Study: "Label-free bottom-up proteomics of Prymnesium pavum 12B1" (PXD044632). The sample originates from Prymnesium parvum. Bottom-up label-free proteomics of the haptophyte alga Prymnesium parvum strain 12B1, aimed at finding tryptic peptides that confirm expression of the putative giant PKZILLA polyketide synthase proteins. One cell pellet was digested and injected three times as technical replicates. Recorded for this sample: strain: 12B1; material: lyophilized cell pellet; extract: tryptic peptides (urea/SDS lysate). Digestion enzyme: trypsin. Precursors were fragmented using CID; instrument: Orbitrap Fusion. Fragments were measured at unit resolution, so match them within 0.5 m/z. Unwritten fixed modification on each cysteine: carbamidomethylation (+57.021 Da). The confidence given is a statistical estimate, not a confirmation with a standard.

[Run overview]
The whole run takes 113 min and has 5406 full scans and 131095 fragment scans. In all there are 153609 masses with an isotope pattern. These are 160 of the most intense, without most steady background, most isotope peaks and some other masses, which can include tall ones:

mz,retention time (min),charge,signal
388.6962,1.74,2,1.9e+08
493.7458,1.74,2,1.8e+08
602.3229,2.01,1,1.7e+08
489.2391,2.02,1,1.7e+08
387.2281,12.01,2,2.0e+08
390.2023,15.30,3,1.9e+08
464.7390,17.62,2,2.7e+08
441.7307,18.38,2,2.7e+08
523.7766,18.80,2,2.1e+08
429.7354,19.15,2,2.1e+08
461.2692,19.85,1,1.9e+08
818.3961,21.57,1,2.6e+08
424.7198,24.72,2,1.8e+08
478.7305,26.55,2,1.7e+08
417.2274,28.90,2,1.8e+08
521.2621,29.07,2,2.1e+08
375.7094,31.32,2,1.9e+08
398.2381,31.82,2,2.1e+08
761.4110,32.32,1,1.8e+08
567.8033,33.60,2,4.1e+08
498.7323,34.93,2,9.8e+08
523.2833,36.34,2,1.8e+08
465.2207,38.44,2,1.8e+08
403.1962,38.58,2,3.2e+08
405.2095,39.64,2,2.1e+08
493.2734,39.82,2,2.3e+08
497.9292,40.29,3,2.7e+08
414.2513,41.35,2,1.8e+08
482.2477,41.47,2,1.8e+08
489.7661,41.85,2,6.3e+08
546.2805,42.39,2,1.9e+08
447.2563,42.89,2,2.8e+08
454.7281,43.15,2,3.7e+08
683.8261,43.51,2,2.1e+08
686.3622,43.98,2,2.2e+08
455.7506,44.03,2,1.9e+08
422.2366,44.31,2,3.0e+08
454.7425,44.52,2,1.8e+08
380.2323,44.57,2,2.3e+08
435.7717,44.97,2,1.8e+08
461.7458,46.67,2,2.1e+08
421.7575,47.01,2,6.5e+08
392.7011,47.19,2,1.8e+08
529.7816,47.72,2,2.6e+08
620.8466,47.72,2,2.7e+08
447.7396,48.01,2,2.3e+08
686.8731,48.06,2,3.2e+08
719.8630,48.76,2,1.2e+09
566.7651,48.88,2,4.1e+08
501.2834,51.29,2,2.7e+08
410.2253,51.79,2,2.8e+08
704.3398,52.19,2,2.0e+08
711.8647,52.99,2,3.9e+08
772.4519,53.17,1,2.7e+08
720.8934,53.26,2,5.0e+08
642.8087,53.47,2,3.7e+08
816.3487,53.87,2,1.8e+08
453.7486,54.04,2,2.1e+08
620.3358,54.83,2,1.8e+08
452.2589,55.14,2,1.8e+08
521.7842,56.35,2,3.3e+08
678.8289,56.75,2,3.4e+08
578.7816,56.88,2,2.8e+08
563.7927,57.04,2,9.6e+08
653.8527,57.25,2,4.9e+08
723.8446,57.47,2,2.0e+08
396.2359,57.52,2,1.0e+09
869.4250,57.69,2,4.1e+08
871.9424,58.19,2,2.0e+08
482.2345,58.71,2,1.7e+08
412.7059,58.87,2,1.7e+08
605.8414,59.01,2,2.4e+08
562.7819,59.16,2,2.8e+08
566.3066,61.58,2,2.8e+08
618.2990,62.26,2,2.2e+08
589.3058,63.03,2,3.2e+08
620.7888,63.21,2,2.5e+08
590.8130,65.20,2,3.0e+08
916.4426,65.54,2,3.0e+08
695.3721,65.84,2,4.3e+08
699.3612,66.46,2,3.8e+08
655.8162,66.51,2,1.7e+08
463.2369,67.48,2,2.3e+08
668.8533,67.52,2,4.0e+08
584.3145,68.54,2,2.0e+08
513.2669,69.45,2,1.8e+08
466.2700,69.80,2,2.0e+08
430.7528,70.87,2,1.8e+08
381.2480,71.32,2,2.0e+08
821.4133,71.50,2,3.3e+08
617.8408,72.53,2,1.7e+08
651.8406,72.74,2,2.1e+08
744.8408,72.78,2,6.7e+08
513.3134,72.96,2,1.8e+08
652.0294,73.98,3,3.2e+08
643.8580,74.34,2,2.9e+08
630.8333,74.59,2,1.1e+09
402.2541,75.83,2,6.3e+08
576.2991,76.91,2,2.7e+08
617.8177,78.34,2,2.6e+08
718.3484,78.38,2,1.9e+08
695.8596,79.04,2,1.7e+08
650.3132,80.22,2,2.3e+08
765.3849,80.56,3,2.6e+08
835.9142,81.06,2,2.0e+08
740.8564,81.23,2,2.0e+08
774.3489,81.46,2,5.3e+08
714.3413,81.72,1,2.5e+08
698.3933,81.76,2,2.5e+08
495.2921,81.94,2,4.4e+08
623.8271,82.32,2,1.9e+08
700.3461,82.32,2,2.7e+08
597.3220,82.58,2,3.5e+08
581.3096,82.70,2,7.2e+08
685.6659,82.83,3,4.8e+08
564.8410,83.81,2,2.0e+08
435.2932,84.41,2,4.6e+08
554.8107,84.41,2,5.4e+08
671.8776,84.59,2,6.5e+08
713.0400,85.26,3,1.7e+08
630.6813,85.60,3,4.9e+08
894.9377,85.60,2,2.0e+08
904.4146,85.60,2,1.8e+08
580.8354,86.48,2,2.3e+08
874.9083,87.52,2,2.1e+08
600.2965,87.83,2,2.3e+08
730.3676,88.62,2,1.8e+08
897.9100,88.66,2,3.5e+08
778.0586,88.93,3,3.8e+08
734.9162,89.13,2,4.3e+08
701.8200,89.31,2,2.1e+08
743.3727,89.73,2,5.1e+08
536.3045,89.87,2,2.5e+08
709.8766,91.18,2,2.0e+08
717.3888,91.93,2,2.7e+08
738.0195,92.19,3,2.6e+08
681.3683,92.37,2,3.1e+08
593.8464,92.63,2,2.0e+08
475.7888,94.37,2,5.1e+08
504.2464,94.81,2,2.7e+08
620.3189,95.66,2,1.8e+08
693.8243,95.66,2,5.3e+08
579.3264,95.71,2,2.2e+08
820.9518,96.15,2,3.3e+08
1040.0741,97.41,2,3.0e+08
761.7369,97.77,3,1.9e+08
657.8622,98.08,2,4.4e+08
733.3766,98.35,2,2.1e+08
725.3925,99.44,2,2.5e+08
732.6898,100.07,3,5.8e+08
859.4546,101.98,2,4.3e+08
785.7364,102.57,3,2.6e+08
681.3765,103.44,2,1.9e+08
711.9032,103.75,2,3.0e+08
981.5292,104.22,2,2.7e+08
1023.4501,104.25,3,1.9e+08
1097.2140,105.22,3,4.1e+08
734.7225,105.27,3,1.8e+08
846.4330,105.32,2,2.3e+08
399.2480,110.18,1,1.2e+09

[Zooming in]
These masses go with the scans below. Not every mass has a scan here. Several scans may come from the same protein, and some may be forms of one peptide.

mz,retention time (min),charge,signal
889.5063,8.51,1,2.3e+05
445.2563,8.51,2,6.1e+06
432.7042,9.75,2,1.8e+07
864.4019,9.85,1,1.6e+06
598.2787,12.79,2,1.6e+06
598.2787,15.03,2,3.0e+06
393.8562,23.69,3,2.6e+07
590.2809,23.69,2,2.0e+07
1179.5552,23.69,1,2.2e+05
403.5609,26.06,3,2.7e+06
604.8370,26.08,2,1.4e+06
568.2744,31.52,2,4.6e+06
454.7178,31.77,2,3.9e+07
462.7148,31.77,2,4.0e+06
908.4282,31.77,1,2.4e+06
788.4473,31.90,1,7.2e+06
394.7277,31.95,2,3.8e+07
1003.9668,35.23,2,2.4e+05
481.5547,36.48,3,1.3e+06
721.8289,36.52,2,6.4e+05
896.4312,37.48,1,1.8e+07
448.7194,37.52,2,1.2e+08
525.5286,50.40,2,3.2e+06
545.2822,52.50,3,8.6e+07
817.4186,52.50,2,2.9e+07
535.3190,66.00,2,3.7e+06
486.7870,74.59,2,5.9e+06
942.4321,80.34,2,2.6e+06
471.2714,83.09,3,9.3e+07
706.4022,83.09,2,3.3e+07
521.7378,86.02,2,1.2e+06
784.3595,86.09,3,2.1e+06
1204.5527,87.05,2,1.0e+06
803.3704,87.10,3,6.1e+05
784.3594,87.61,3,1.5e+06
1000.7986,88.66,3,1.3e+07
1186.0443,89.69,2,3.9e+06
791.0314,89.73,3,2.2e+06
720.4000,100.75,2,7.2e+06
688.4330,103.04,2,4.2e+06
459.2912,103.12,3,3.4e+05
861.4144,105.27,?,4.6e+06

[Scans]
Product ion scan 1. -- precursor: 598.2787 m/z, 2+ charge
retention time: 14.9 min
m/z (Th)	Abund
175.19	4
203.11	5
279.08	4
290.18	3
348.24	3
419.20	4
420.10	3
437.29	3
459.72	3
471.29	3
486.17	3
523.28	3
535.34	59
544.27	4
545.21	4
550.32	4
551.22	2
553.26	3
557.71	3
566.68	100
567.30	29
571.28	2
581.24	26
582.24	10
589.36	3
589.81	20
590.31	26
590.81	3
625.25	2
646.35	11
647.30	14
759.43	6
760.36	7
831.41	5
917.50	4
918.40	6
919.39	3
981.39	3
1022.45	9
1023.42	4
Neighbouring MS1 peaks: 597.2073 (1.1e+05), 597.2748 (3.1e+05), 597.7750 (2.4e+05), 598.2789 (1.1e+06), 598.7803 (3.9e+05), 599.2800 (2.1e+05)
Best candidate: M[Oxidation]MSALGGNKDR [0.70] or MM[Oxidation]SALGGNKDR [0.20]
Peak assignments (top candidate):
  175.19 y1
  279.08 b2
  290.18 y2
  348.24 b3-18
  419.20 b4-18
  437.29 b4
  550.32 b5
  571.28 y5-18
  646.35 y6
  647.30 b7-17
  759.43 y7
  760.36 b8-18
  917.50 y9

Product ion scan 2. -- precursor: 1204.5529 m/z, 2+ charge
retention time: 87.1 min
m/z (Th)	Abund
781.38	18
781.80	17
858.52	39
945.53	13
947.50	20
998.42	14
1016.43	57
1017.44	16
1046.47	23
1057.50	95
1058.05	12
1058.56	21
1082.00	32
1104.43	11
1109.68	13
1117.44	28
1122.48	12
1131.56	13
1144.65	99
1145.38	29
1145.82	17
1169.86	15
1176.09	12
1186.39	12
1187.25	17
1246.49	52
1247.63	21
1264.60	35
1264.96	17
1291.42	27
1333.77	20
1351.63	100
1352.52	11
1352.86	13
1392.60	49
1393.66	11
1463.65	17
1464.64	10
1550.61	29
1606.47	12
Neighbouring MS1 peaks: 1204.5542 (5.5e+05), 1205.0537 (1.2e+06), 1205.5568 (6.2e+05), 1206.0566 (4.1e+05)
Best candidate: SLEDGKEVSATFSPNDNELEVQ [0.99]
Peak assignments:
  858.52 b8
  945.53 b9
  998.42 b10-18
  1016.43 b10
  1017.44 b10 M+1
  1057.50 y9
  1082.00 b20^2+
  1104.43 y20^2+
  1117.44 b11
  1131.56 b21^2+
  1144.65 y10
  1246.49 b12-18
  1247.63 b12-18 M+1
  1264.60 b12
  1291.42 y11
  1351.63 b13
  1352.52 b13 M+1
  1392.60 y12
  1393.66 y12 M+1
  1463.65 y13
  1464.64 y13 M+1
  1550.61 y14

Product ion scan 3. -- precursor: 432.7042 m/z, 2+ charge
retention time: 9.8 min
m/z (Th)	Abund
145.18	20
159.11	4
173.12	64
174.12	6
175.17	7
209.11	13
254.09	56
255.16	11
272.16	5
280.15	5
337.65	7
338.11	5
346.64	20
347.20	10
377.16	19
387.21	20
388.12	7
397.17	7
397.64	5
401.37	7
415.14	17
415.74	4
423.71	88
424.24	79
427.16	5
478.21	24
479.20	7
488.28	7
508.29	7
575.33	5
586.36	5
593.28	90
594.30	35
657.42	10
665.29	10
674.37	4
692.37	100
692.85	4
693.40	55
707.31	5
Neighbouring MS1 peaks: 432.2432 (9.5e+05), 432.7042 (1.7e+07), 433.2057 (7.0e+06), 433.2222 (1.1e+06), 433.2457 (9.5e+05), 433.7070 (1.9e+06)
Best candidate: ATVDTSDR [0.99]
Peak assignments:
  145.18 a2
  173.12 b2
  175.17 y1
  254.09 b3-18
  346.64 y6^2+
  377.16 y3
  387.21 b4
  388.12 b4 M+1
  397.17 y7^2+
  423.71 prec-18^2+
  478.21 y4
  479.20 y4 M+1
  488.28 b5
  593.28 y5
  594.30 y5 M+1
  674.37 y6-18
  692.37 y6

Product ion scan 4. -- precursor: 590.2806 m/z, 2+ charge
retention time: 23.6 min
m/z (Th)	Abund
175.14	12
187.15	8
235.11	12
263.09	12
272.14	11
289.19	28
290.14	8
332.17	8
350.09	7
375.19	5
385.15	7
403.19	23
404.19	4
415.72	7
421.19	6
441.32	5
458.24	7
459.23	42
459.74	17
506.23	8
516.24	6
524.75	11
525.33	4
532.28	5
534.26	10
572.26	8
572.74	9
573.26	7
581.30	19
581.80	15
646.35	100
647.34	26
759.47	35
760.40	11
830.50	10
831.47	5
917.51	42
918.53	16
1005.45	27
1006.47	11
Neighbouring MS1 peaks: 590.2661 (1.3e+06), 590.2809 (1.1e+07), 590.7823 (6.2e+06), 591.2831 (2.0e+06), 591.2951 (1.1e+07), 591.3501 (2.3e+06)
Best candidate: MMSALGGNKDR [0.99]
Peak assignments:
  175.14 y1
  235.11 a2
  263.09 b2
  272.14 y2-18
  290.14 y2
  332.17 b3-18
  350.09 b3
  403.19 b4-18
  415.72 y8^2+
  421.19 b4
  459.23 y9^2+
  506.23 a5
  516.24 b5-18
  524.75 y10^2+
  532.28 y4
  534.26 b5
  572.26 y5-17
  581.30 prec-18^2+
  646.35 y6
  647.34 y6 M+1
  759.47 y7
  760.40 y7 M+1
  830.50 y8
  831.47 y8 M+1
  917.51 y9
  918.53 y9 M+1
  1005.45 b10
  1006.47 b10 M+1

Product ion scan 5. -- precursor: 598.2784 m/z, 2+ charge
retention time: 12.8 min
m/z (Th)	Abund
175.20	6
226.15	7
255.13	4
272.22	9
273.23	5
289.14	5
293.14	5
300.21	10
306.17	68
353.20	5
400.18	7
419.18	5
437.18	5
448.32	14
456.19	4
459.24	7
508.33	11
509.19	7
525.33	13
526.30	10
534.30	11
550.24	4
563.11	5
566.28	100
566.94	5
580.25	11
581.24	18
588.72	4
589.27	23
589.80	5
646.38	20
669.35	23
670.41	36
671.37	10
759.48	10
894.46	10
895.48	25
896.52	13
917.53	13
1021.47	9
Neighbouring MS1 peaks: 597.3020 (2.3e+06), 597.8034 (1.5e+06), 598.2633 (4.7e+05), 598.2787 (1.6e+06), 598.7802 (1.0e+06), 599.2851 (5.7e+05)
Compared with scan 4, the neutral mass is about 16.00 Da heavier. Shared peaks include scan 4's y1, y6, y7, y9 and y9^2+. Moved by the same mass: scan 4's b4 to 437.18, b5 to 550.24, b10 to 1021.47.
Best candidate: M[Oxidation]MSALGGNKDR [0.65] or MM[Oxidation]SALGGNKDR [0.35]
Peak assignments (top candidate):
  175.20 y1
  272.22 y2-18
  400.18 y3-18
  419.18 b4-18
  437.18 b4
  459.24 y9^2+
  550.24 b5
  646.38 y6
  759.48 y7
  917.53 y9
  1021.47 b10

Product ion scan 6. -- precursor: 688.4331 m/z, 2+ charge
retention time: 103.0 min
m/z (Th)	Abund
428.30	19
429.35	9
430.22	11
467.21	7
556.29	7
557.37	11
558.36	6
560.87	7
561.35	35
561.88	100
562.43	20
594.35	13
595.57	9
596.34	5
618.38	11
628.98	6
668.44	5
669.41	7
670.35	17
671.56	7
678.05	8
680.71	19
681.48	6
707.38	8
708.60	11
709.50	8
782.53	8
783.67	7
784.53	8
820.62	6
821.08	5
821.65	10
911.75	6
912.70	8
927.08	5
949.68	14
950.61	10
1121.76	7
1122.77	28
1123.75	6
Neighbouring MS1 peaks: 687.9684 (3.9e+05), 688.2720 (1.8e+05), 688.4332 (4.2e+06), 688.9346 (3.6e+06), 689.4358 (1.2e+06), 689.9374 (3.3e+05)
Best candidate: AALPIGAIIQPLAK [0.90]
Peak assignments:
  428.30 y4
  556.29 y5
  561.35 y11^2+
  594.35 b7
  669.41 y6
  707.38 b8
  782.53 y7
  820.62 b9

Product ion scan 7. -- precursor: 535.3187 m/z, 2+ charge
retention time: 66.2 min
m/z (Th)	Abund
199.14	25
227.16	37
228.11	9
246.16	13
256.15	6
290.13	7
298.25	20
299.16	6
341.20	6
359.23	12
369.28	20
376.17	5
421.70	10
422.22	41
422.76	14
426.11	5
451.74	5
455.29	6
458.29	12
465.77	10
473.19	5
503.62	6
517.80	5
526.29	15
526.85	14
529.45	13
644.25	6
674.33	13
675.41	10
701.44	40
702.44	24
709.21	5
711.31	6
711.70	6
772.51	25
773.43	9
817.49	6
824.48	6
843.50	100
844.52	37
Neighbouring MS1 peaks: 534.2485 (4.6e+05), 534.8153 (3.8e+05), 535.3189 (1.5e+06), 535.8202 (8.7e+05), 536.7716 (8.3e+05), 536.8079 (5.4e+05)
Best candidate: LLAAGDAVLAR [0.99]
Peak assignments:
  199.14 a2
  227.16 b2
  246.16 y2
  298.25 b3
  359.23 y3
  369.28 b4
  422.22 y9^2+
  458.29 y4
  526.29 prec-18^2+
  529.45 y5
  701.44 y7
  702.44 y7 M+1
  711.31 b8
  772.51 y8
  773.43 y8 M+1
  824.48 b9
  843.50 y9
  844.52 y9 M+1

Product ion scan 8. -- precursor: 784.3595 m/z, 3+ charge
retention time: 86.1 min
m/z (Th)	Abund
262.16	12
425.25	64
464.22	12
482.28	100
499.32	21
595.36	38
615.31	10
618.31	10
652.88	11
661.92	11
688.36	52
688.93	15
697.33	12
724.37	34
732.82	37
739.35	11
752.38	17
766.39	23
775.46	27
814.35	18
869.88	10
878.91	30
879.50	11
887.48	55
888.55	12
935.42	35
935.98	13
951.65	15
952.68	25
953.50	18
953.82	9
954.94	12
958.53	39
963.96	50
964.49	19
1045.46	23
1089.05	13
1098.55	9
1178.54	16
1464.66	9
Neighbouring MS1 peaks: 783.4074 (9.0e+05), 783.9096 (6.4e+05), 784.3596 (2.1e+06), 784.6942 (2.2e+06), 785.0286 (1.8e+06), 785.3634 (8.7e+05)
Best candidate: ISAQVDYNTDAGSAAYELGYSR [0.90]
Peak assignments:
  262.16 y2
  425.25 y3
  464.22 y4-18
  482.28 y4
  499.32 b5
  595.36 y5
  618.31 b12^2+
  652.88 b13-18^2+
  661.92 b13^2+
  688.36 b14-18^2+
  697.33 b14^2+
  724.37 y6
  732.82 b15^2+
  814.35 b16^2+
  869.88 y16^2+ or b17-18^2+
  878.91 b17^2+
  887.48 y7
  888.55 y7 M+1
  935.42 b18^2+
  954.94 b19-18^2+
  958.53 y8
  963.96 b19^2+
  1045.46 b20^2+
  1089.05 b21^2+
  1098.55 y10-18
  1178.54 b11
  1464.66 b15

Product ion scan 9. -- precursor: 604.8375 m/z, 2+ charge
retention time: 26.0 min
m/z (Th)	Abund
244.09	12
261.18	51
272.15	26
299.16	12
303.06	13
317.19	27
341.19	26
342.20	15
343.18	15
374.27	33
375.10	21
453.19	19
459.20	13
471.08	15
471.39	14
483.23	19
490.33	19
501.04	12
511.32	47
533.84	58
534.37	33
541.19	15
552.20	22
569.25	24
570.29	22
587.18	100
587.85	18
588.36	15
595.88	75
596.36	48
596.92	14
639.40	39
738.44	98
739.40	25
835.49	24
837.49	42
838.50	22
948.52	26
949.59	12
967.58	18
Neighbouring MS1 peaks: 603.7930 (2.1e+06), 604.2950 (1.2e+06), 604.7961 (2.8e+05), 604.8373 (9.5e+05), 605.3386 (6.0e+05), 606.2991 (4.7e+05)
Best candidate: AATQVVQHIGGK [0.99]
Peak assignments:
  244.09 b3
  261.18 y3
  374.27 y4
  453.19 b5-18
  471.39 b5
  483.23 y9^2+
  511.32 y5
  533.84 y10^2+
  569.25 y11^2+
  595.88 prec-18^2+
  639.40 y6
  738.44 y7
  739.40 y7 M+1
  835.49 b8
  837.49 y8
  838.50 y8 M+1
  948.52 b9
  949.59 b9 M+1

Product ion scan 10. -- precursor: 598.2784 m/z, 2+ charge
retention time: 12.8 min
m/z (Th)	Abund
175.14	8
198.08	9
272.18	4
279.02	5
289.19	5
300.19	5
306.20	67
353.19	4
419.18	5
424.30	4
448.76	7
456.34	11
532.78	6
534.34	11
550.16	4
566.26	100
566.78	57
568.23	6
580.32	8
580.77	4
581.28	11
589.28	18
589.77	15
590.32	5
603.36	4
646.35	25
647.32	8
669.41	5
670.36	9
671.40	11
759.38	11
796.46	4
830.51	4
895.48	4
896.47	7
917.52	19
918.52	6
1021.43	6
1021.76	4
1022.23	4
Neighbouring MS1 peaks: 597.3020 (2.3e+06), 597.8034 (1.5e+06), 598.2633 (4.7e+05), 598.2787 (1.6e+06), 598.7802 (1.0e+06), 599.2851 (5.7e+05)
Against scan 4, the neutral mass is about 16.00 Da heavier. Recurring here: scan 4's y1, y6, y7, y8 and y9. Shifted by that mass: scan 4's b2 to 279.02, b5 to 550.16, b10 to 1021.43.
Best candidate: M[Oxidation]MSALGGNKDR [0.65] or MM[Oxidation]SALGGNKDR [0.30]
Peak assignments (top candidate):
  175.14 y1
  272.18 y2-18
  279.02 b2
  419.18 b4-18
  550.16 b5
  646.35 y6
  647.32 y6 M+1
  759.38 y7
  830.51 y8
  917.52 y9
  918.52 y9 M+1
  1021.43 b10

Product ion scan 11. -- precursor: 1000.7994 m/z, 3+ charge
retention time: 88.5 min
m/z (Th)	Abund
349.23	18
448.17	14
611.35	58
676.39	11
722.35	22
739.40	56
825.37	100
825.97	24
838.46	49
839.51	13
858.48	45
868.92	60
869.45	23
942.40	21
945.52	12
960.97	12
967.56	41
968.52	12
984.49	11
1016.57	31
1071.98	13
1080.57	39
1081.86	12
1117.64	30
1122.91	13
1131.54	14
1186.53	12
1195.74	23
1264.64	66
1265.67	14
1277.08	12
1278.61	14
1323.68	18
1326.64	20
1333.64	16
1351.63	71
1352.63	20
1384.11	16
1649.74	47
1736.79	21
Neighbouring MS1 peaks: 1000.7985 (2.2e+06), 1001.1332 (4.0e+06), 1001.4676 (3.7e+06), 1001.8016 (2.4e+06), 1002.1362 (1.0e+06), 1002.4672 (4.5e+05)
Relative to scan 2, the neutral mass is about 592.29 Da heavier. Shared peaks include scan 2's b8, b9, b10, b11, b12, b13, b20^2+ and b21^2+. Moved by the same mass: that scan's y9 to 1649.74 (y14 here), y10 to 1736.79 (y15 here).
Best candidate: SLEDGKEVSATFSPNDNELEVQYVDSK [0.99]
Peak assignments:
  349.23 y3
  448.17 y4
  611.35 y5
  676.39 b13^2+
  722.35 y6-17
  739.40 y6
  825.37 y14^2+
  838.46 y7
  858.48 b8
  868.92 y15^2+
  942.40 y16^2+
  945.52 b9
  960.97 b18^2+
  967.56 y8
  968.52 y8 M+1
  1016.57 b10
  1071.98 y19^2+
  1080.57 y9
  1081.86 b20^2+
  1117.64 b11
  1131.54 b21^2+
  1186.53 y21^2+ or b22-18^2+
  1195.74 b22^2+
  1264.64 b12
  1265.67 b12 M+1
  1277.08 b23^2+
  1278.61 y23^2+
  1323.68 y11
  1326.64 b24^2+
  1333.64 b13-18
  1351.63 b13
  1352.63 b13 M+1
  1384.11 b25^2+
  1649.74 y14
  1736.79 y15

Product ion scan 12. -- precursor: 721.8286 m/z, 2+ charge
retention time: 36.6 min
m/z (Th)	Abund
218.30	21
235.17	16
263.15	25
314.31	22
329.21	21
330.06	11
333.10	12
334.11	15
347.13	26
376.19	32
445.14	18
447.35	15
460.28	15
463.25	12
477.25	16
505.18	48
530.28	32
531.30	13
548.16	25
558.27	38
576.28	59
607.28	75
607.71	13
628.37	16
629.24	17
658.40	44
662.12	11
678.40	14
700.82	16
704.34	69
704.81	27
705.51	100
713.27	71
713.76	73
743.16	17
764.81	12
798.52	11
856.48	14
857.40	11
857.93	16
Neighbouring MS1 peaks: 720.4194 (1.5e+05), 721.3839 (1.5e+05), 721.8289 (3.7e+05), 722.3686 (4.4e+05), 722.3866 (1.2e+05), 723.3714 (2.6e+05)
Best candidate: EGGETLIDSCHPK [0.90]
Peak assignments:
  628.37 y5
  713.27 prec-18^2+
  713.76 prec-17^2+
  743.16 y6
  856.48 y7

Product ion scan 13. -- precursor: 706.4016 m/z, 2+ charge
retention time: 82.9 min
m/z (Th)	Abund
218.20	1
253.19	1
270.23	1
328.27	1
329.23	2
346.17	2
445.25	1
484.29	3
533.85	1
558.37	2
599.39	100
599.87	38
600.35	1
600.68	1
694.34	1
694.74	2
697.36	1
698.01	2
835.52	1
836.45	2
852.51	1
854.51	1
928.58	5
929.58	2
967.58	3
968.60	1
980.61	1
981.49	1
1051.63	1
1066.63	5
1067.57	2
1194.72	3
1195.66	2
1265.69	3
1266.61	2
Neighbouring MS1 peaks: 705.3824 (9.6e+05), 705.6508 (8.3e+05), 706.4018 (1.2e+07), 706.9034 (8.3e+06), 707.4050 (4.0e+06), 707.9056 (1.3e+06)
Best candidate: VDLRPSWLVQAK [0.99]
Peak assignments:
  218.20 y2
  484.29 b4
  558.37 y5
  599.39 y10^2+
  854.51 b7
  928.58 y8
  929.58 y8 M+1
  967.58 b8
  968.60 b8 M+1
  1194.72 b10
  1195.66 b10 M+1
  1265.69 b11
  1266.61 b11 M+1

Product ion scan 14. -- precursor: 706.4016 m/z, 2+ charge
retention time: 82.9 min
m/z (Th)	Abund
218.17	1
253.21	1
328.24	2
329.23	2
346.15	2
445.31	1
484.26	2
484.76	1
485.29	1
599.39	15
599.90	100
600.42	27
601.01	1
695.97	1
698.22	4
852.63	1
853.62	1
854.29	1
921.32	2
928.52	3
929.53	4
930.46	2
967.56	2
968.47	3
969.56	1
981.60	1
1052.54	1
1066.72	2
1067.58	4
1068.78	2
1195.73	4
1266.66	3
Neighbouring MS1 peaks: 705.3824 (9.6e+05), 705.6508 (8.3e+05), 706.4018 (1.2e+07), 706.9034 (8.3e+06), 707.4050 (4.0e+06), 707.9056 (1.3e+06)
Same precursor as scan 13 and at about the same time. Recurring here: scan 13's b8, y2, y8 and y10^2+.
Best candidate: VDLRPSWLVQAK [0.99]
Peak assignments:
  218.17 y2
  329.23 y3-17
  445.31 y4
  599.39 y10^2+
  928.52 y8
  967.56 b8
  1067.58 y9-17

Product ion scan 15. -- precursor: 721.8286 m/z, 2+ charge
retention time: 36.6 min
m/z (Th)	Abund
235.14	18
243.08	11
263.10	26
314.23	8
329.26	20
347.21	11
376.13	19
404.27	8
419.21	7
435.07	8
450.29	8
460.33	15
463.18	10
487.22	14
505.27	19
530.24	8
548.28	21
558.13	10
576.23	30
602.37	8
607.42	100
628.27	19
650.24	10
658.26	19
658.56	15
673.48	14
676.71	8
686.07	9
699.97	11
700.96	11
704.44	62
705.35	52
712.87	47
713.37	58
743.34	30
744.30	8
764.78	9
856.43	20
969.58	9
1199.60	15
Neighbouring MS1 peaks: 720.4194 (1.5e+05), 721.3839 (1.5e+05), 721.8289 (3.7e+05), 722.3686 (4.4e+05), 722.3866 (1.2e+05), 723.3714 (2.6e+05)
The same precursor as scan 12 and at about the same time. The peaks in common include scan 12's y5, y6 and y7.
Best candidate: EGGETLIDSCHPK [0.90]
Peak assignments:
  628.27 y5
  712.87 prec-18^2+
  743.34 y6
  744.30 y6 M+1
  856.43 y7
  969.58 y8
  1199.60 y10

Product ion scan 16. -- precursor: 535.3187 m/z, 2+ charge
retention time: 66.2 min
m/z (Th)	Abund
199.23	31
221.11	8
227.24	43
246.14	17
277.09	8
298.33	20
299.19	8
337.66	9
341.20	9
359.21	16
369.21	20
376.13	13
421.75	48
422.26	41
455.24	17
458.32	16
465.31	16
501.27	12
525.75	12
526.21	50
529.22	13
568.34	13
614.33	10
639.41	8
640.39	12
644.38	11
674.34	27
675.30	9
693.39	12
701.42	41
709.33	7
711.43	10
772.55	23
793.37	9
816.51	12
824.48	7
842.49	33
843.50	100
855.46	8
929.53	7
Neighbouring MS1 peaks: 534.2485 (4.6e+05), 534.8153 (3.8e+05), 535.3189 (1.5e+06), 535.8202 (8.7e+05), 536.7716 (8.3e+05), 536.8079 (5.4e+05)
Same precursor as scan 7 and at about the same time. The peaks in common include scan 7's y2, y3, y4, y5, y7, y8, y9 and y9^2+.
Best candidate: LLAAGDAVLAR [0.99]
Peak assignments:
  199.23 a2
  227.24 b2
  246.14 y2
  298.33 b3
  341.20 y3-18 or a4
  359.21 y3
  369.21 b4
  422.26 y9^2+
  458.32 y4
  526.21 prec-18^2+
  529.22 y5
  644.38 y6
  693.39 b8-18
  701.42 y7
  711.43 b8
  772.55 y8
  824.48 b9
  843.50 y9

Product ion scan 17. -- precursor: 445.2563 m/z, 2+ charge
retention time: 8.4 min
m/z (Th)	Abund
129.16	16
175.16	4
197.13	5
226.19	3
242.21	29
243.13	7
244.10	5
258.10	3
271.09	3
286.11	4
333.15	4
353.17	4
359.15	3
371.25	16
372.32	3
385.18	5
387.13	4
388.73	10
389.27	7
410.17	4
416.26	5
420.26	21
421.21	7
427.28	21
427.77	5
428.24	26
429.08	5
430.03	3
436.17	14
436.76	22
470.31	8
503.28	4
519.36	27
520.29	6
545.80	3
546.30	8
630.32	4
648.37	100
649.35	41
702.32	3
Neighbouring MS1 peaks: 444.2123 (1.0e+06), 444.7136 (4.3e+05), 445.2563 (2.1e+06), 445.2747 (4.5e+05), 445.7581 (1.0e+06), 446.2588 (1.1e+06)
Best candidate: LKEVSASR [0.99]
Peak assignments:
  175.16 y1
  242.21 b2
  333.15 y3
  353.17 b3-18
  371.25 b3
  372.32 b3 M+1
  388.73 y7^2+
  420.26 y4
  421.21 y4 M+1
  436.17 prec-18^2+
  470.31 b4
  519.36 y5
  520.29 y5 M+1
  630.32 y6-18
  648.37 y6
  649.35 y6 M+1

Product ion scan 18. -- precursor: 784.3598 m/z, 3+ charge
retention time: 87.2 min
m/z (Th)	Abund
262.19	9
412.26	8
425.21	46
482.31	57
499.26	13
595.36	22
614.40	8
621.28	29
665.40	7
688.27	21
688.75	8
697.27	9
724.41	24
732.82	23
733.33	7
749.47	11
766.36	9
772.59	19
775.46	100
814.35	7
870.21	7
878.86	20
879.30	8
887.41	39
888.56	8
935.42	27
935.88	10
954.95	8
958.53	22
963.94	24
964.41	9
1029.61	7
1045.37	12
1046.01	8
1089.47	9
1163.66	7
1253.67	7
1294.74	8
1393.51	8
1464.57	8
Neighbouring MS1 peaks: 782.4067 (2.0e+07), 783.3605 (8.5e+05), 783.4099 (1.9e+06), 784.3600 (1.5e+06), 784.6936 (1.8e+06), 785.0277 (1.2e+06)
The same precursor as scan 8. Recurring here: scan 8's b20^2+, y2, y3, y4, y5, y6, y7 and y8.
Best candidate: ISAQVDYNTDAGSAAYELGYSR [0.90]
Peak assignments:
  262.19 y2
  425.21 y3
  482.31 y4
  499.26 b5
  595.36 y5
  614.40 b6
  688.27 b14-18^2+
  697.27 b14^2+
  724.41 y6
  732.82 b15^2+
  749.47 a7
  814.35 b16^2+
  878.86 b17^2+
  887.41 y7
  888.56 y7 M+1
  935.42 b18^2+
  954.95 b19-18^2+
  958.53 y8
  963.94 b19^2+
  1029.61 y9
  1045.37 b20^2+
  1089.47 b10-18
  1393.51 b14
  1464.57 b15

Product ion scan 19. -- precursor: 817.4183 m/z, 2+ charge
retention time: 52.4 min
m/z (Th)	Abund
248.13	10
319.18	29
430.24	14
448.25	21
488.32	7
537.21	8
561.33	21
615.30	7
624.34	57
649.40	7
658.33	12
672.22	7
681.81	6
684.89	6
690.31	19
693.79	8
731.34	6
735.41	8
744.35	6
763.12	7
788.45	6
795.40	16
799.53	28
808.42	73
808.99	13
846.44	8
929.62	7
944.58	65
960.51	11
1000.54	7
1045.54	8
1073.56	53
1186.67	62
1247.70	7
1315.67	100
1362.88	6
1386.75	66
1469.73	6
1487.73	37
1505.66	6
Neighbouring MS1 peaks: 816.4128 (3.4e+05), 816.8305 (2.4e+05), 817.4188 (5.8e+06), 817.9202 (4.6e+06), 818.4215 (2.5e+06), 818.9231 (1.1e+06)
Compared with scan 3, this peptide measures about 769.43 Da heavier. Recurring here: scan 3's b5. Moved by the same mass, divided by the ion's charge: that scan's y1 to 944.58 (y8 here), y4 to 1247.70 (y11 here), y5 to 1362.88 (y12 here), y6^2+ to 731.34 (y13^2+ here).
Best candidate: ATVDTSDRNILEATK [0.99]
Peak assignments:
  248.13 y2
  319.18 y3
  430.24 y4-18
  448.25 y4
  488.32 b5
  537.21 b10^2+
  561.33 y5
  615.30 y11-18^2+
  624.34 y11^2+
  658.33 b12^2+
  672.22 b7-18
  681.81 y12^2+
  684.89 b13-18^2+
  690.31 b7
  693.79 b13^2+
  731.34 y13^2+
  735.41 b14-18^2+
  744.35 b14^2+
  788.45 y7
  808.42 prec-18^2+
  846.44 b8
  944.58 y8
  960.51 b9
  1045.54 a10
  1073.56 b10
  1186.67 b11
  1247.70 y11
  1315.67 b12
  1362.88 y12
  1386.75 b13
  1469.73 b14-18
  1487.73 b14

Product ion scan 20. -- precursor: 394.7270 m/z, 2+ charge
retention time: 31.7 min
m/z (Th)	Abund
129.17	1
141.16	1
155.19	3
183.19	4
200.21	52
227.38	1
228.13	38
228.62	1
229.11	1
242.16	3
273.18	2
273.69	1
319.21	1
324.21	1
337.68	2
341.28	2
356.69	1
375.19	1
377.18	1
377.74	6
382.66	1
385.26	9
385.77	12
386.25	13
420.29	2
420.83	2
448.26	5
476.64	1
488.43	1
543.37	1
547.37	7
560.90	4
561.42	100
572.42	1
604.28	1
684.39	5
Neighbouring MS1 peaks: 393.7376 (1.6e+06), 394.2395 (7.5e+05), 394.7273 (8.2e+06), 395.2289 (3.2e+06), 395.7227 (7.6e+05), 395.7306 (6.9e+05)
Compared with scan 19, the neutral mass is about 845.38 Da lighter. The peaks in common include scan 19's y4 and y5. Moved by the same mass: scan 19's b10 to 228.13 (b2 here), b11 to 341.28 (b3 here).
Best candidate: NILEATK [0.98]
Peak assignments:
  200.21 a2
  228.13 b2
  341.28 b3
  385.77 prec-18^2+
  448.26 y4
  561.42 y5

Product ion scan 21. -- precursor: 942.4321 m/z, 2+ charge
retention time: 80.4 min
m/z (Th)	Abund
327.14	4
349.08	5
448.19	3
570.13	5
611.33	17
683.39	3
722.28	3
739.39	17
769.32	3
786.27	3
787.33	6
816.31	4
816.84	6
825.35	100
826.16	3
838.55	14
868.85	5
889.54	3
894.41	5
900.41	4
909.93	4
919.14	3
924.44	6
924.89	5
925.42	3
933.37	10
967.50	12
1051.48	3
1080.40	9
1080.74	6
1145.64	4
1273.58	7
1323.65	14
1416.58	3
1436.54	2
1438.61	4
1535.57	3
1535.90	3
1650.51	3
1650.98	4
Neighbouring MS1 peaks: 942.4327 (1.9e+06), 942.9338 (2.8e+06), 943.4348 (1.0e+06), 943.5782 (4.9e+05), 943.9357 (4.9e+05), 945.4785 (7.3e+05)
Compared with scan 11, the neutral mass is about 1116.53 Da lighter. Shared peaks include scan 11's y5, y6, y7, y8, y9, y11, y14^2+ and y15^2+.
Best candidate: FSPNDNELEVQYVDSK [0.99]
Peak assignments:
  349.08 y3
  448.19 y4
  611.33 y5
  722.28 y6-17
  739.39 y6
  786.27 b7-18
  787.33 b7-17
  825.35 y14^2+
  838.55 y7
  868.85 y15^2+
  889.54 a8
  900.41 b8-17
  933.37 prec-18^2+
  967.50 y8
  1080.40 y9
  1145.64 b10
  1273.58 b11
  1323.65 y11
  1436.54 b12
  1438.61 y12
  1650.98 b14

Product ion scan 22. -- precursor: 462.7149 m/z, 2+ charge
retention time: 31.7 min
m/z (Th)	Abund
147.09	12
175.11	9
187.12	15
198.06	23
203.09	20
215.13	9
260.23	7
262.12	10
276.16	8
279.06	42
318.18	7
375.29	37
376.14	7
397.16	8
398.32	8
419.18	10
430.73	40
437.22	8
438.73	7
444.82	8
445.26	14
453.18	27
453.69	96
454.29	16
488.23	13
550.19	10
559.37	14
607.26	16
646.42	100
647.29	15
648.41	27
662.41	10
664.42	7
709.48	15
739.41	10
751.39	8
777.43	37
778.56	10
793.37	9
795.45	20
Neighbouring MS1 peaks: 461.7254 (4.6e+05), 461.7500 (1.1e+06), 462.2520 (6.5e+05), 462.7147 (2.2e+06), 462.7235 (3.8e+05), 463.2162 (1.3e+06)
Best candidate: MM[Oxidation]SALGGNK [0.90] or M[Oxidation]MSALGGNK [0.05]
Peak assignments (top candidate):
  147.09 y1
  279.06 b2
  318.18 y3
  375.29 y4
  376.14 y4 M+1
  397.16 y8^2+
  419.18 b4-18
  437.22 b4
  453.69 prec-18^2+
  488.23 y5
  550.19 b5
  559.37 y6
  607.26 b6
  646.42 y7
  647.29 y7 M+1
  664.42 b7
  793.37 y8

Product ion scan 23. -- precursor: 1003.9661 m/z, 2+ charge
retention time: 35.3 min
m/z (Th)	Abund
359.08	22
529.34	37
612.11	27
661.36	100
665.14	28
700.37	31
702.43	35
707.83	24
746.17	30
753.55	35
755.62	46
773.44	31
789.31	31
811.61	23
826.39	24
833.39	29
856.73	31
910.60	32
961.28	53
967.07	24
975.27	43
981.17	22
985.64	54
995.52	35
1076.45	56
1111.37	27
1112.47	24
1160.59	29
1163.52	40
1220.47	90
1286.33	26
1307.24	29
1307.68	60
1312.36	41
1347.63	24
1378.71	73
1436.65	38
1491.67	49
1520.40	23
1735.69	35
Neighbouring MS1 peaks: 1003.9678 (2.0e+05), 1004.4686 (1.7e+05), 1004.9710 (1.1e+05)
Best candidate: TTANQLASGSDTAQSSSQPR [0.99]
Peak assignments:
  612.11 b6-17
  661.36 y6
  700.37 b7
  746.17 y15^2+
  789.31 y7
  826.39 b9-18
  961.28 y9
  1076.45 y10
  1163.52 y11
  1220.47 y12
  1307.68 y13
  1378.71 y14
  1491.67 y15
  1520.40 b16
  1735.69 b18

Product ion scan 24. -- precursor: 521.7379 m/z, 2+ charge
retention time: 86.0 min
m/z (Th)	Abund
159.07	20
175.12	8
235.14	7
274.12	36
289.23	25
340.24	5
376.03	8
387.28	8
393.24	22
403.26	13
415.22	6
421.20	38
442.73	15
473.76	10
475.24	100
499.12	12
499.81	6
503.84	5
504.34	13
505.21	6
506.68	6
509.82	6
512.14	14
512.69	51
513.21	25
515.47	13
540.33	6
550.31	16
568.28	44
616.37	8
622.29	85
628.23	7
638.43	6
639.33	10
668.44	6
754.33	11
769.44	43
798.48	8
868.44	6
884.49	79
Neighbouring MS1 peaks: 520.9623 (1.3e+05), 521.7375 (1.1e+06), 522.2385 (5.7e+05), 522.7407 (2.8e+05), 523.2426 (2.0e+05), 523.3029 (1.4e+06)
Best candidate: SADFFWNR [0.99]
Peak assignments:
  175.12 y1
  274.12 b3
  289.23 y2
  393.24 a4
  403.26 b4-18
  421.20 b4
  442.73 y6^2+
  475.24 y3
  512.69 prec-18^2+
  540.33 a5
  550.31 b5-18
  568.28 b5
  622.29 y4
  754.33 b6
  769.44 y5
  868.44 b7
  884.49 y6

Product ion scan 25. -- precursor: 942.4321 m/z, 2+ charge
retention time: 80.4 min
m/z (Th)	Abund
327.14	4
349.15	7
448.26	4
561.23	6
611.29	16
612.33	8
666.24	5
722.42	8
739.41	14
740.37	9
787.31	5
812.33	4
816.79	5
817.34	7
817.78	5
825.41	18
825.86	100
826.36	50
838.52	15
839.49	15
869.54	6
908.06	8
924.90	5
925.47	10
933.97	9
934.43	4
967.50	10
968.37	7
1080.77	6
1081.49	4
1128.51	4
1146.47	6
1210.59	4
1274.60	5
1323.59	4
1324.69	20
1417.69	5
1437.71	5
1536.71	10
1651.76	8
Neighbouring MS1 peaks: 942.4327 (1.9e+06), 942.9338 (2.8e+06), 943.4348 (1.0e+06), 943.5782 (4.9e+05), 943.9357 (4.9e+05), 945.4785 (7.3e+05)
The same precursor as scan 21 and at about the same time. Recurring here: that scan's y3, y4, y5, y6, y7, y8 and y11.
Best candidate: FSPNDNELEVQYVDSK [0.99]
Peak assignments:
  349.15 y3
  448.26 y4
  561.23 b5
  611.29 y5
  612.33 y5 M+1
  722.42 y6-17
  739.41 y6
  787.31 b7-17
  825.86 y14^2+
  838.52 y7
  967.50 y8
  968.37 y8 M+1
  1128.51 b10-17
  1323.59 y11

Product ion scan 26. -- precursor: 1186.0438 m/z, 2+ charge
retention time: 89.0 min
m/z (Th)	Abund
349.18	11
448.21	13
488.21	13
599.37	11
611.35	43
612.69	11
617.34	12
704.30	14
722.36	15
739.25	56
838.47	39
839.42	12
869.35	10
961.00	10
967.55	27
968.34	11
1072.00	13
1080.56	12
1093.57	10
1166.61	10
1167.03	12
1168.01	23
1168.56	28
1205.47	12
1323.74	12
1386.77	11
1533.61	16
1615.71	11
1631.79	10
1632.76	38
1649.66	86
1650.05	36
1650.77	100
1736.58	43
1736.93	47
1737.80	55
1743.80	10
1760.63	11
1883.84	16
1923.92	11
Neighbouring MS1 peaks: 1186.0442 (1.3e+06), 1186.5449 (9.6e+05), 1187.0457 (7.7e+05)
Compared with scan 21, this peptide measures about 487.22 Da heavier. Recurring here: scan 21's y3, y4, y5, y6, y7, y8, y9 and y11. Shifted by that mass: scan 21's b10 to 1632.76 (b15 here), b11 to 1760.63 (b16 here), b12 to 1923.92 (b17 here).
Best candidate: EVSATFSPNDNELEVQYVDSK [0.99]
Peak assignments:
  349.18 y3
  448.21 y4
  488.21 b5
  611.35 y5
  617.34 b6-18
  704.30 b7-18
  722.36 b7
  739.25 y6
  838.47 y7
  839.42 y7 M+1
  869.35 y15^2+
  967.55 y8
  1072.00 y19^2+
  1080.56 y9
  1323.74 y11
  1386.77 b13-18
  1533.61 b14
  1615.71 b15-17
  1631.79 y14-18
  1632.76 b15
  1649.66 y14
  1736.93 y15
  1737.80 y15 M+1
  1743.80 b16-17
  1760.63 b16
  1883.84 y16
  1923.92 b17

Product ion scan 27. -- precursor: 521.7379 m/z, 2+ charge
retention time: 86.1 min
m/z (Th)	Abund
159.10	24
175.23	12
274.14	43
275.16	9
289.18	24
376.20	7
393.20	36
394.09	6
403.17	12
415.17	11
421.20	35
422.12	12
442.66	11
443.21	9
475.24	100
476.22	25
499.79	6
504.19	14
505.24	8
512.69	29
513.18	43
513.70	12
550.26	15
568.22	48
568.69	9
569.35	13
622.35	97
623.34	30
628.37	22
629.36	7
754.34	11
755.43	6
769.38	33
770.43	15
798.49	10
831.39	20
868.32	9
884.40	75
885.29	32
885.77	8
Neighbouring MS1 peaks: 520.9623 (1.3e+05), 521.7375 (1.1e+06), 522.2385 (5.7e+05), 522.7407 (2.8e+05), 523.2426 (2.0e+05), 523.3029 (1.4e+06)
Same precursor as scan 24 and at about the same time. Recurring here: scan 24's b7, y1, y2, y3, y4, y5, y6 and y6^2+.
Best candidate: SADFFWNR [0.99]
Peak assignments:
  175.23 y1
  274.14 b3
  289.18 y2
  403.17 b4-18
  421.20 b4
  422.12 b4 M+1
  442.66 y6^2+
  475.24 y3
  476.22 y3 M+1
  513.18 prec-18^2+
  550.26 b5-18
  568.22 b5
  622.35 y4
  623.34 y4 M+1
  754.34 b6
  755.43 b6 M+1
  769.38 y5
  770.43 y5 M+1
  868.32 b7
  884.40 y6
  885.29 y6 M+1

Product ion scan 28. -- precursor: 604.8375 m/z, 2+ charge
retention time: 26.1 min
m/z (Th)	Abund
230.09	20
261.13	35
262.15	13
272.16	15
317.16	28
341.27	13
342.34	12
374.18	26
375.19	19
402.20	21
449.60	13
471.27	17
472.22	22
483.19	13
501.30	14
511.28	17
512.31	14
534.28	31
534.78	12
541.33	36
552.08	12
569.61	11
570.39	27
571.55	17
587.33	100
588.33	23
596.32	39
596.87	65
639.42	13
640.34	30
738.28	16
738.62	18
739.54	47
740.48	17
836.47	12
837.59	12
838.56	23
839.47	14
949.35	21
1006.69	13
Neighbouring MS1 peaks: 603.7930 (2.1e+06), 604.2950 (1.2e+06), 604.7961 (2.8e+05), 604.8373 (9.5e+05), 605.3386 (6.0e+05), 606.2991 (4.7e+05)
The same precursor as scan 9 and at about the same time. Recurring here: that scan's b5, y3, y4, y5, y6, y7, y9^2+ and y10^2+.
Best candidate: AATQVVQHIGGK [0.99]
Peak assignments:
  261.13 y3
  374.18 y4
  471.27 b5
  483.19 y9^2+
  511.28 y5
  534.28 y10^2+
  570.39 b6
  639.42 y6
  738.28 y7

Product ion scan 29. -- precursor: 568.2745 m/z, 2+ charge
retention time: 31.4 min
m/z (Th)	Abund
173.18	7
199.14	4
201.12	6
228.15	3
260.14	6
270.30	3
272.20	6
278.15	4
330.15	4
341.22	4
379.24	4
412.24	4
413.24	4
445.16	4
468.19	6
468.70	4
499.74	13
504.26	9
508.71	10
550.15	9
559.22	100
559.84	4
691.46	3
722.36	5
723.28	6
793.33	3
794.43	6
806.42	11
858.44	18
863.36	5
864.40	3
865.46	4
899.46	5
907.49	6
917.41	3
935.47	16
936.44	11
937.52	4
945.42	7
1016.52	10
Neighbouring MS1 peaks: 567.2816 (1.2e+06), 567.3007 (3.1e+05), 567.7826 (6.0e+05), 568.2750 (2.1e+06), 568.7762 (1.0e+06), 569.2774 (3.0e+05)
Against scan 2, this peptide measures about 1272.56 Da lighter. Recurring here: scan 2's b8, b9 and b10. Shifted by that mass, divided by the ion's charge: scan 2's y14 to 278.15 (y3 here), y20^2+ to 468.19 (y9^2+ here).
Best candidate: SLEDGKEVSAT [0.99]
Peak assignments:
  201.12 b2
  260.14 y3-18
  278.15 y3
  330.15 b3
  445.16 b4
  468.19 y9^2+
  499.74 b10-18^2+
  508.71 b10^2+
  559.22 prec-18^2+
  691.46 y7
  806.42 y8
  858.44 b8
  917.41 y9-18
  935.47 y9
  936.44 y9 M+1
  945.42 b9
  1016.52 b10

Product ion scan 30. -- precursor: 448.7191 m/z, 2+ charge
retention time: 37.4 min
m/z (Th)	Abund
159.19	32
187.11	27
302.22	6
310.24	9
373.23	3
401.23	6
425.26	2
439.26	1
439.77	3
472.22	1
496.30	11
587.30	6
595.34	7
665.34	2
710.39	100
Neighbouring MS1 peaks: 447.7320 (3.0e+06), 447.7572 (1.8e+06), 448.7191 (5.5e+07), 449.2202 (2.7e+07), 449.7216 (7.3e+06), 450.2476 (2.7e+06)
Best candidate: SVDVADYK [0.99]
Peak assignments:
  159.19 a2
  187.11 b2
  302.22 b3
  310.24 y2
  373.23 a4
  401.23 b4
  425.26 y3
  439.77 prec-18^2+
  472.22 b5
  496.30 y4
  587.30 b6
  595.34 y5
  710.39 y6

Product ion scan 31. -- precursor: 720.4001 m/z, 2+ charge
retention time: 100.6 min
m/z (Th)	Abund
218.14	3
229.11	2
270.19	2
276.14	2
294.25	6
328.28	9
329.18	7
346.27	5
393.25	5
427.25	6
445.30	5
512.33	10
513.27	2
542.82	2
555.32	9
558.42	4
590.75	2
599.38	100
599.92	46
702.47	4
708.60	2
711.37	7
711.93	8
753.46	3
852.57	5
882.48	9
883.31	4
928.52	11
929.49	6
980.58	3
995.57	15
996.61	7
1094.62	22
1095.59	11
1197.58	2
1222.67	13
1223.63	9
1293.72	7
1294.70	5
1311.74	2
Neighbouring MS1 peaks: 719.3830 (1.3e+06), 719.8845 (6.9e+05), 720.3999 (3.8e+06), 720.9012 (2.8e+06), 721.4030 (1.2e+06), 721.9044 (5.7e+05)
Relative to scan 13, the neutral mass is about 28.00 Da heavier. Recurring here: scan 13's y2, y5, y8 and y10^2+. Shifted by that mass: scan 13's b4 to 512.33, b7 to 882.48, b8 to 995.57, b10 to 1222.67, b11 to 1293.72.
Best candidate: [Formyl]-VDLRPSWLVQAK [0.85]
Peak assignments:
  218.14 y2
  328.28 a3 or y3-18
  346.27 y3
  427.25 y4-18
  445.30 y4
  512.33 b4
  513.27 b4 M+1
  558.42 y5
  599.38 y10^2+
  711.37 prec-18^2+
  882.48 b7
  883.31 b7 M+1
  928.52 y8
  929.49 y8 M+1
  995.57 b8
  996.61 b8 M+1
  1094.62 b9
  1095.59 b9 M+1
  1222.67 b10
  1223.63 b10 M+1
  1293.72 b11

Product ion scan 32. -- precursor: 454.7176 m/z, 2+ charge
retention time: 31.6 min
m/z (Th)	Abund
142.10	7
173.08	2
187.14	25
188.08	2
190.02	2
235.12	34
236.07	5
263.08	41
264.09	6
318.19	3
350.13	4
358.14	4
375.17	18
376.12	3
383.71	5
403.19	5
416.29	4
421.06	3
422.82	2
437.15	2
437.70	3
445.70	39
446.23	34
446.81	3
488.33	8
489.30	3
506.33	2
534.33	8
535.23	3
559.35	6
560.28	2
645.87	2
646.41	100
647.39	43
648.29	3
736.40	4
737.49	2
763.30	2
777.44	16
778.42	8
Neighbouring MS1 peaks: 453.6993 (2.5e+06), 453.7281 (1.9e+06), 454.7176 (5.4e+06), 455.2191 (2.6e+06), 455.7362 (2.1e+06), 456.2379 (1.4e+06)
Relative to scan 22, the neutral mass is about 15.99 Da lighter. Recurring here: that scan's y3, y4, y5, y6 and y7. Moved by the same mass: that scan's b2 to 263.08, b4 to 421.06, b5 to 534.33, b7 to 648.29, y8 to 777.44.
Best candidate: MMSALGGNK [0.99]
Peak assignments:
  235.12 a2
  263.08 b2
  318.19 y3
  350.13 b3
  358.14 y4-17
  375.17 y4
  376.12 y4 M+1
  403.19 b4-18
  421.06 b4
  445.70 prec-18^2+
  488.33 y5
  489.30 y5 M+1
  534.33 b5
  535.23 b5 M+1
  559.35 y6
  560.28 y6 M+1
  646.41 y7
  647.39 y7 M+1
  648.29 b7
  777.44 y8
  778.42 y8 M+1

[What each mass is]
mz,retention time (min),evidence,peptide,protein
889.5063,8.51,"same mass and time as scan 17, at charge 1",LKEVSASR,Uncharacterized protein (A0AB34K2I1)
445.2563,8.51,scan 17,LKEVSASR,Uncharacterized protein (A0AB34K2I1)
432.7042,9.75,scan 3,ATVDTSDR,Uncharacterized protein (A0AB34K2I1)
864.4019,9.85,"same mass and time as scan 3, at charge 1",ATVDTSDR,Uncharacterized protein (A0AB34K2I1)
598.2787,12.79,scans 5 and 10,M[Oxidation]MSALGGNKDR (site uncertain),Uncharacterized protein (A0AB34K2I1)
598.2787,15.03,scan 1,M[Oxidation]MSALGGNKDR (site uncertain),Uncharacterized protein (A0AB34K2I1)
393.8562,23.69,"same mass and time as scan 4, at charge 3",MMSALGGNKDR,Uncharacterized protein (A0AB34K2I1)
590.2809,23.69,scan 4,MMSALGGNKDR,Uncharacterized protein (A0AB34K2I1)
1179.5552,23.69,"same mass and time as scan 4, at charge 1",MMSALGGNKDR,Uncharacterized protein (A0AB34K2I1)
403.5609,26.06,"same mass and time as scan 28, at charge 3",AATQVVQHIGGK,Protein transport protein SEC24 (A0AB34ISS6)
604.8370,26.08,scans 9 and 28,AATQVVQHIGGK,Protein transport protein SEC24 (A0AB34ISS6)
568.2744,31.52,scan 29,SLEDGKEVSAT,Uncharacterized protein (A0AB34K2I1)
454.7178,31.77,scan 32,MMSALGGNK,Uncharacterized protein (A0AB34K2I1)
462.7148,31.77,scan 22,MM[Oxidation]SALGGNK (site uncertain),Uncharacterized protein (A0AB34K2I1)
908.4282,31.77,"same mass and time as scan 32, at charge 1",MMSALGGNK,Uncharacterized protein (A0AB34K2I1)
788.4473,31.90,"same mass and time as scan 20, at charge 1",NILEATK,Uncharacterized protein (A0AB34K2I1)
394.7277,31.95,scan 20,NILEATK,Uncharacterized protein (A0AB34K2I1)
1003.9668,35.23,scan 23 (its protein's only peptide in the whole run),TTANQLASGSDTAQSSSQPR,Uncharacterized protein (A0AB34JW21) (rests on one peptide)
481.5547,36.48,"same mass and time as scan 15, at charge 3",EGGETLIDSCHPK,Protein transport protein SEC24 (A0AB34ISS6)
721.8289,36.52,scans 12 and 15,EGGETLIDSCHPK,Protein transport protein SEC24 (A0AB34ISS6)
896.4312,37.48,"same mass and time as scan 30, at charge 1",SVDVADYK,Uncharacterized protein (A0AB34K2I1)
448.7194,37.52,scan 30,SVDVADYK,Uncharacterized protein (A0AB34K2I1)
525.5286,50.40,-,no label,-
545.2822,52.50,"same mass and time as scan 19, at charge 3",ATVDTSDRNILEATK,Uncharacterized protein (A0AB34K2I1)
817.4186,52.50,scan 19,ATVDTSDRNILEATK,Uncharacterized protein (A0AB34K2I1)
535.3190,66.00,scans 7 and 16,LLAAGDAVLAR,"glucan 1,4-alpha-glucosidase (A0AB34IUR5)"
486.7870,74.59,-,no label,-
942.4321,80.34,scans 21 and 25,FSPNDNELEVQYVDSK,Uncharacterized protein (A0AB34K2I1)
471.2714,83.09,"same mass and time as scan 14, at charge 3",VDLRPSWLVQAK,Uncharacterized protein (A0AB34K2I1)
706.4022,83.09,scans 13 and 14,VDLRPSWLVQAK,Uncharacterized protein (A0AB34K2I1)
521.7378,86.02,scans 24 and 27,SADFFWNR,"glucan 1,4-alpha-glucosidase (A0AB34IUR5)"
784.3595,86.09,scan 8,ISAQVDYNTDAGSAAYELGYSR,Uncharacterized protein (A0AB34K2I1)
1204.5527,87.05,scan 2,SLEDGKEVSATFSPNDNELEVQ,Uncharacterized protein (A0AB34K2I1)
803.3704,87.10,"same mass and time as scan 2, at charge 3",SLEDGKEVSATFSPNDNELEVQ,Uncharacterized protein (A0AB34K2I1)
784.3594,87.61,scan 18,ISAQVDYNTDAGSAAYELGYSR,Uncharacterized protein (A0AB34K2I1)
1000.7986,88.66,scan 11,SLEDGKEVSATFSPNDNELEVQYVDSK,Uncharacterized protein (A0AB34K2I1)
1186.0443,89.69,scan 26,EVSATFSPNDNELEVQYVDSK,Uncharacterized protein (A0AB34K2I1)
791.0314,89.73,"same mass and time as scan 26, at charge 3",EVSATFSPNDNELEVQYVDSK,Uncharacterized protein (A0AB34K2I1)
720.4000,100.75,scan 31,[Formyl]-VDLRPSWLVQAK,Uncharacterized protein (A0AB34K2I1)
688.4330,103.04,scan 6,AALPIGAIIQPLAK,Protein transport protein SEC24 (A0AB34ISS6)
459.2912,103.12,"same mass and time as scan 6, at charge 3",AALPIGAIIQPLAK,Protein transport protein SEC24 (A0AB34ISS6)
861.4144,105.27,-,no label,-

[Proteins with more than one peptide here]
- Scans 1, 2, 3, 4, 5, 8, 10, 11, 13, 14, 17, 18, 19, 20, 21, 22, 25, 26, 29, 30, 31 and 32: 14 peptides of Uncharacterized protein (AB1Y20_008974, A0AB34K2I1). These scans cover residues 119-146, 152-211 and 222-236 of its 245 residues.
- Scans 6, 9, 12, 15 and 28: 3 peptides of Protein transport protein SEC24 (AB1Y20_007747, A0AB34ISS6). These scans cover residues 157-169, 188-201 and 411-422 of its 881 residues.
- Scans 7, 16, 24 and 27: 2 peptides of glucan 1,4-alpha-glucosidase (AB1Y20_008508, A0AB34IUR5). These scans cover residues 255-262 and 438-448 of its 509 residues.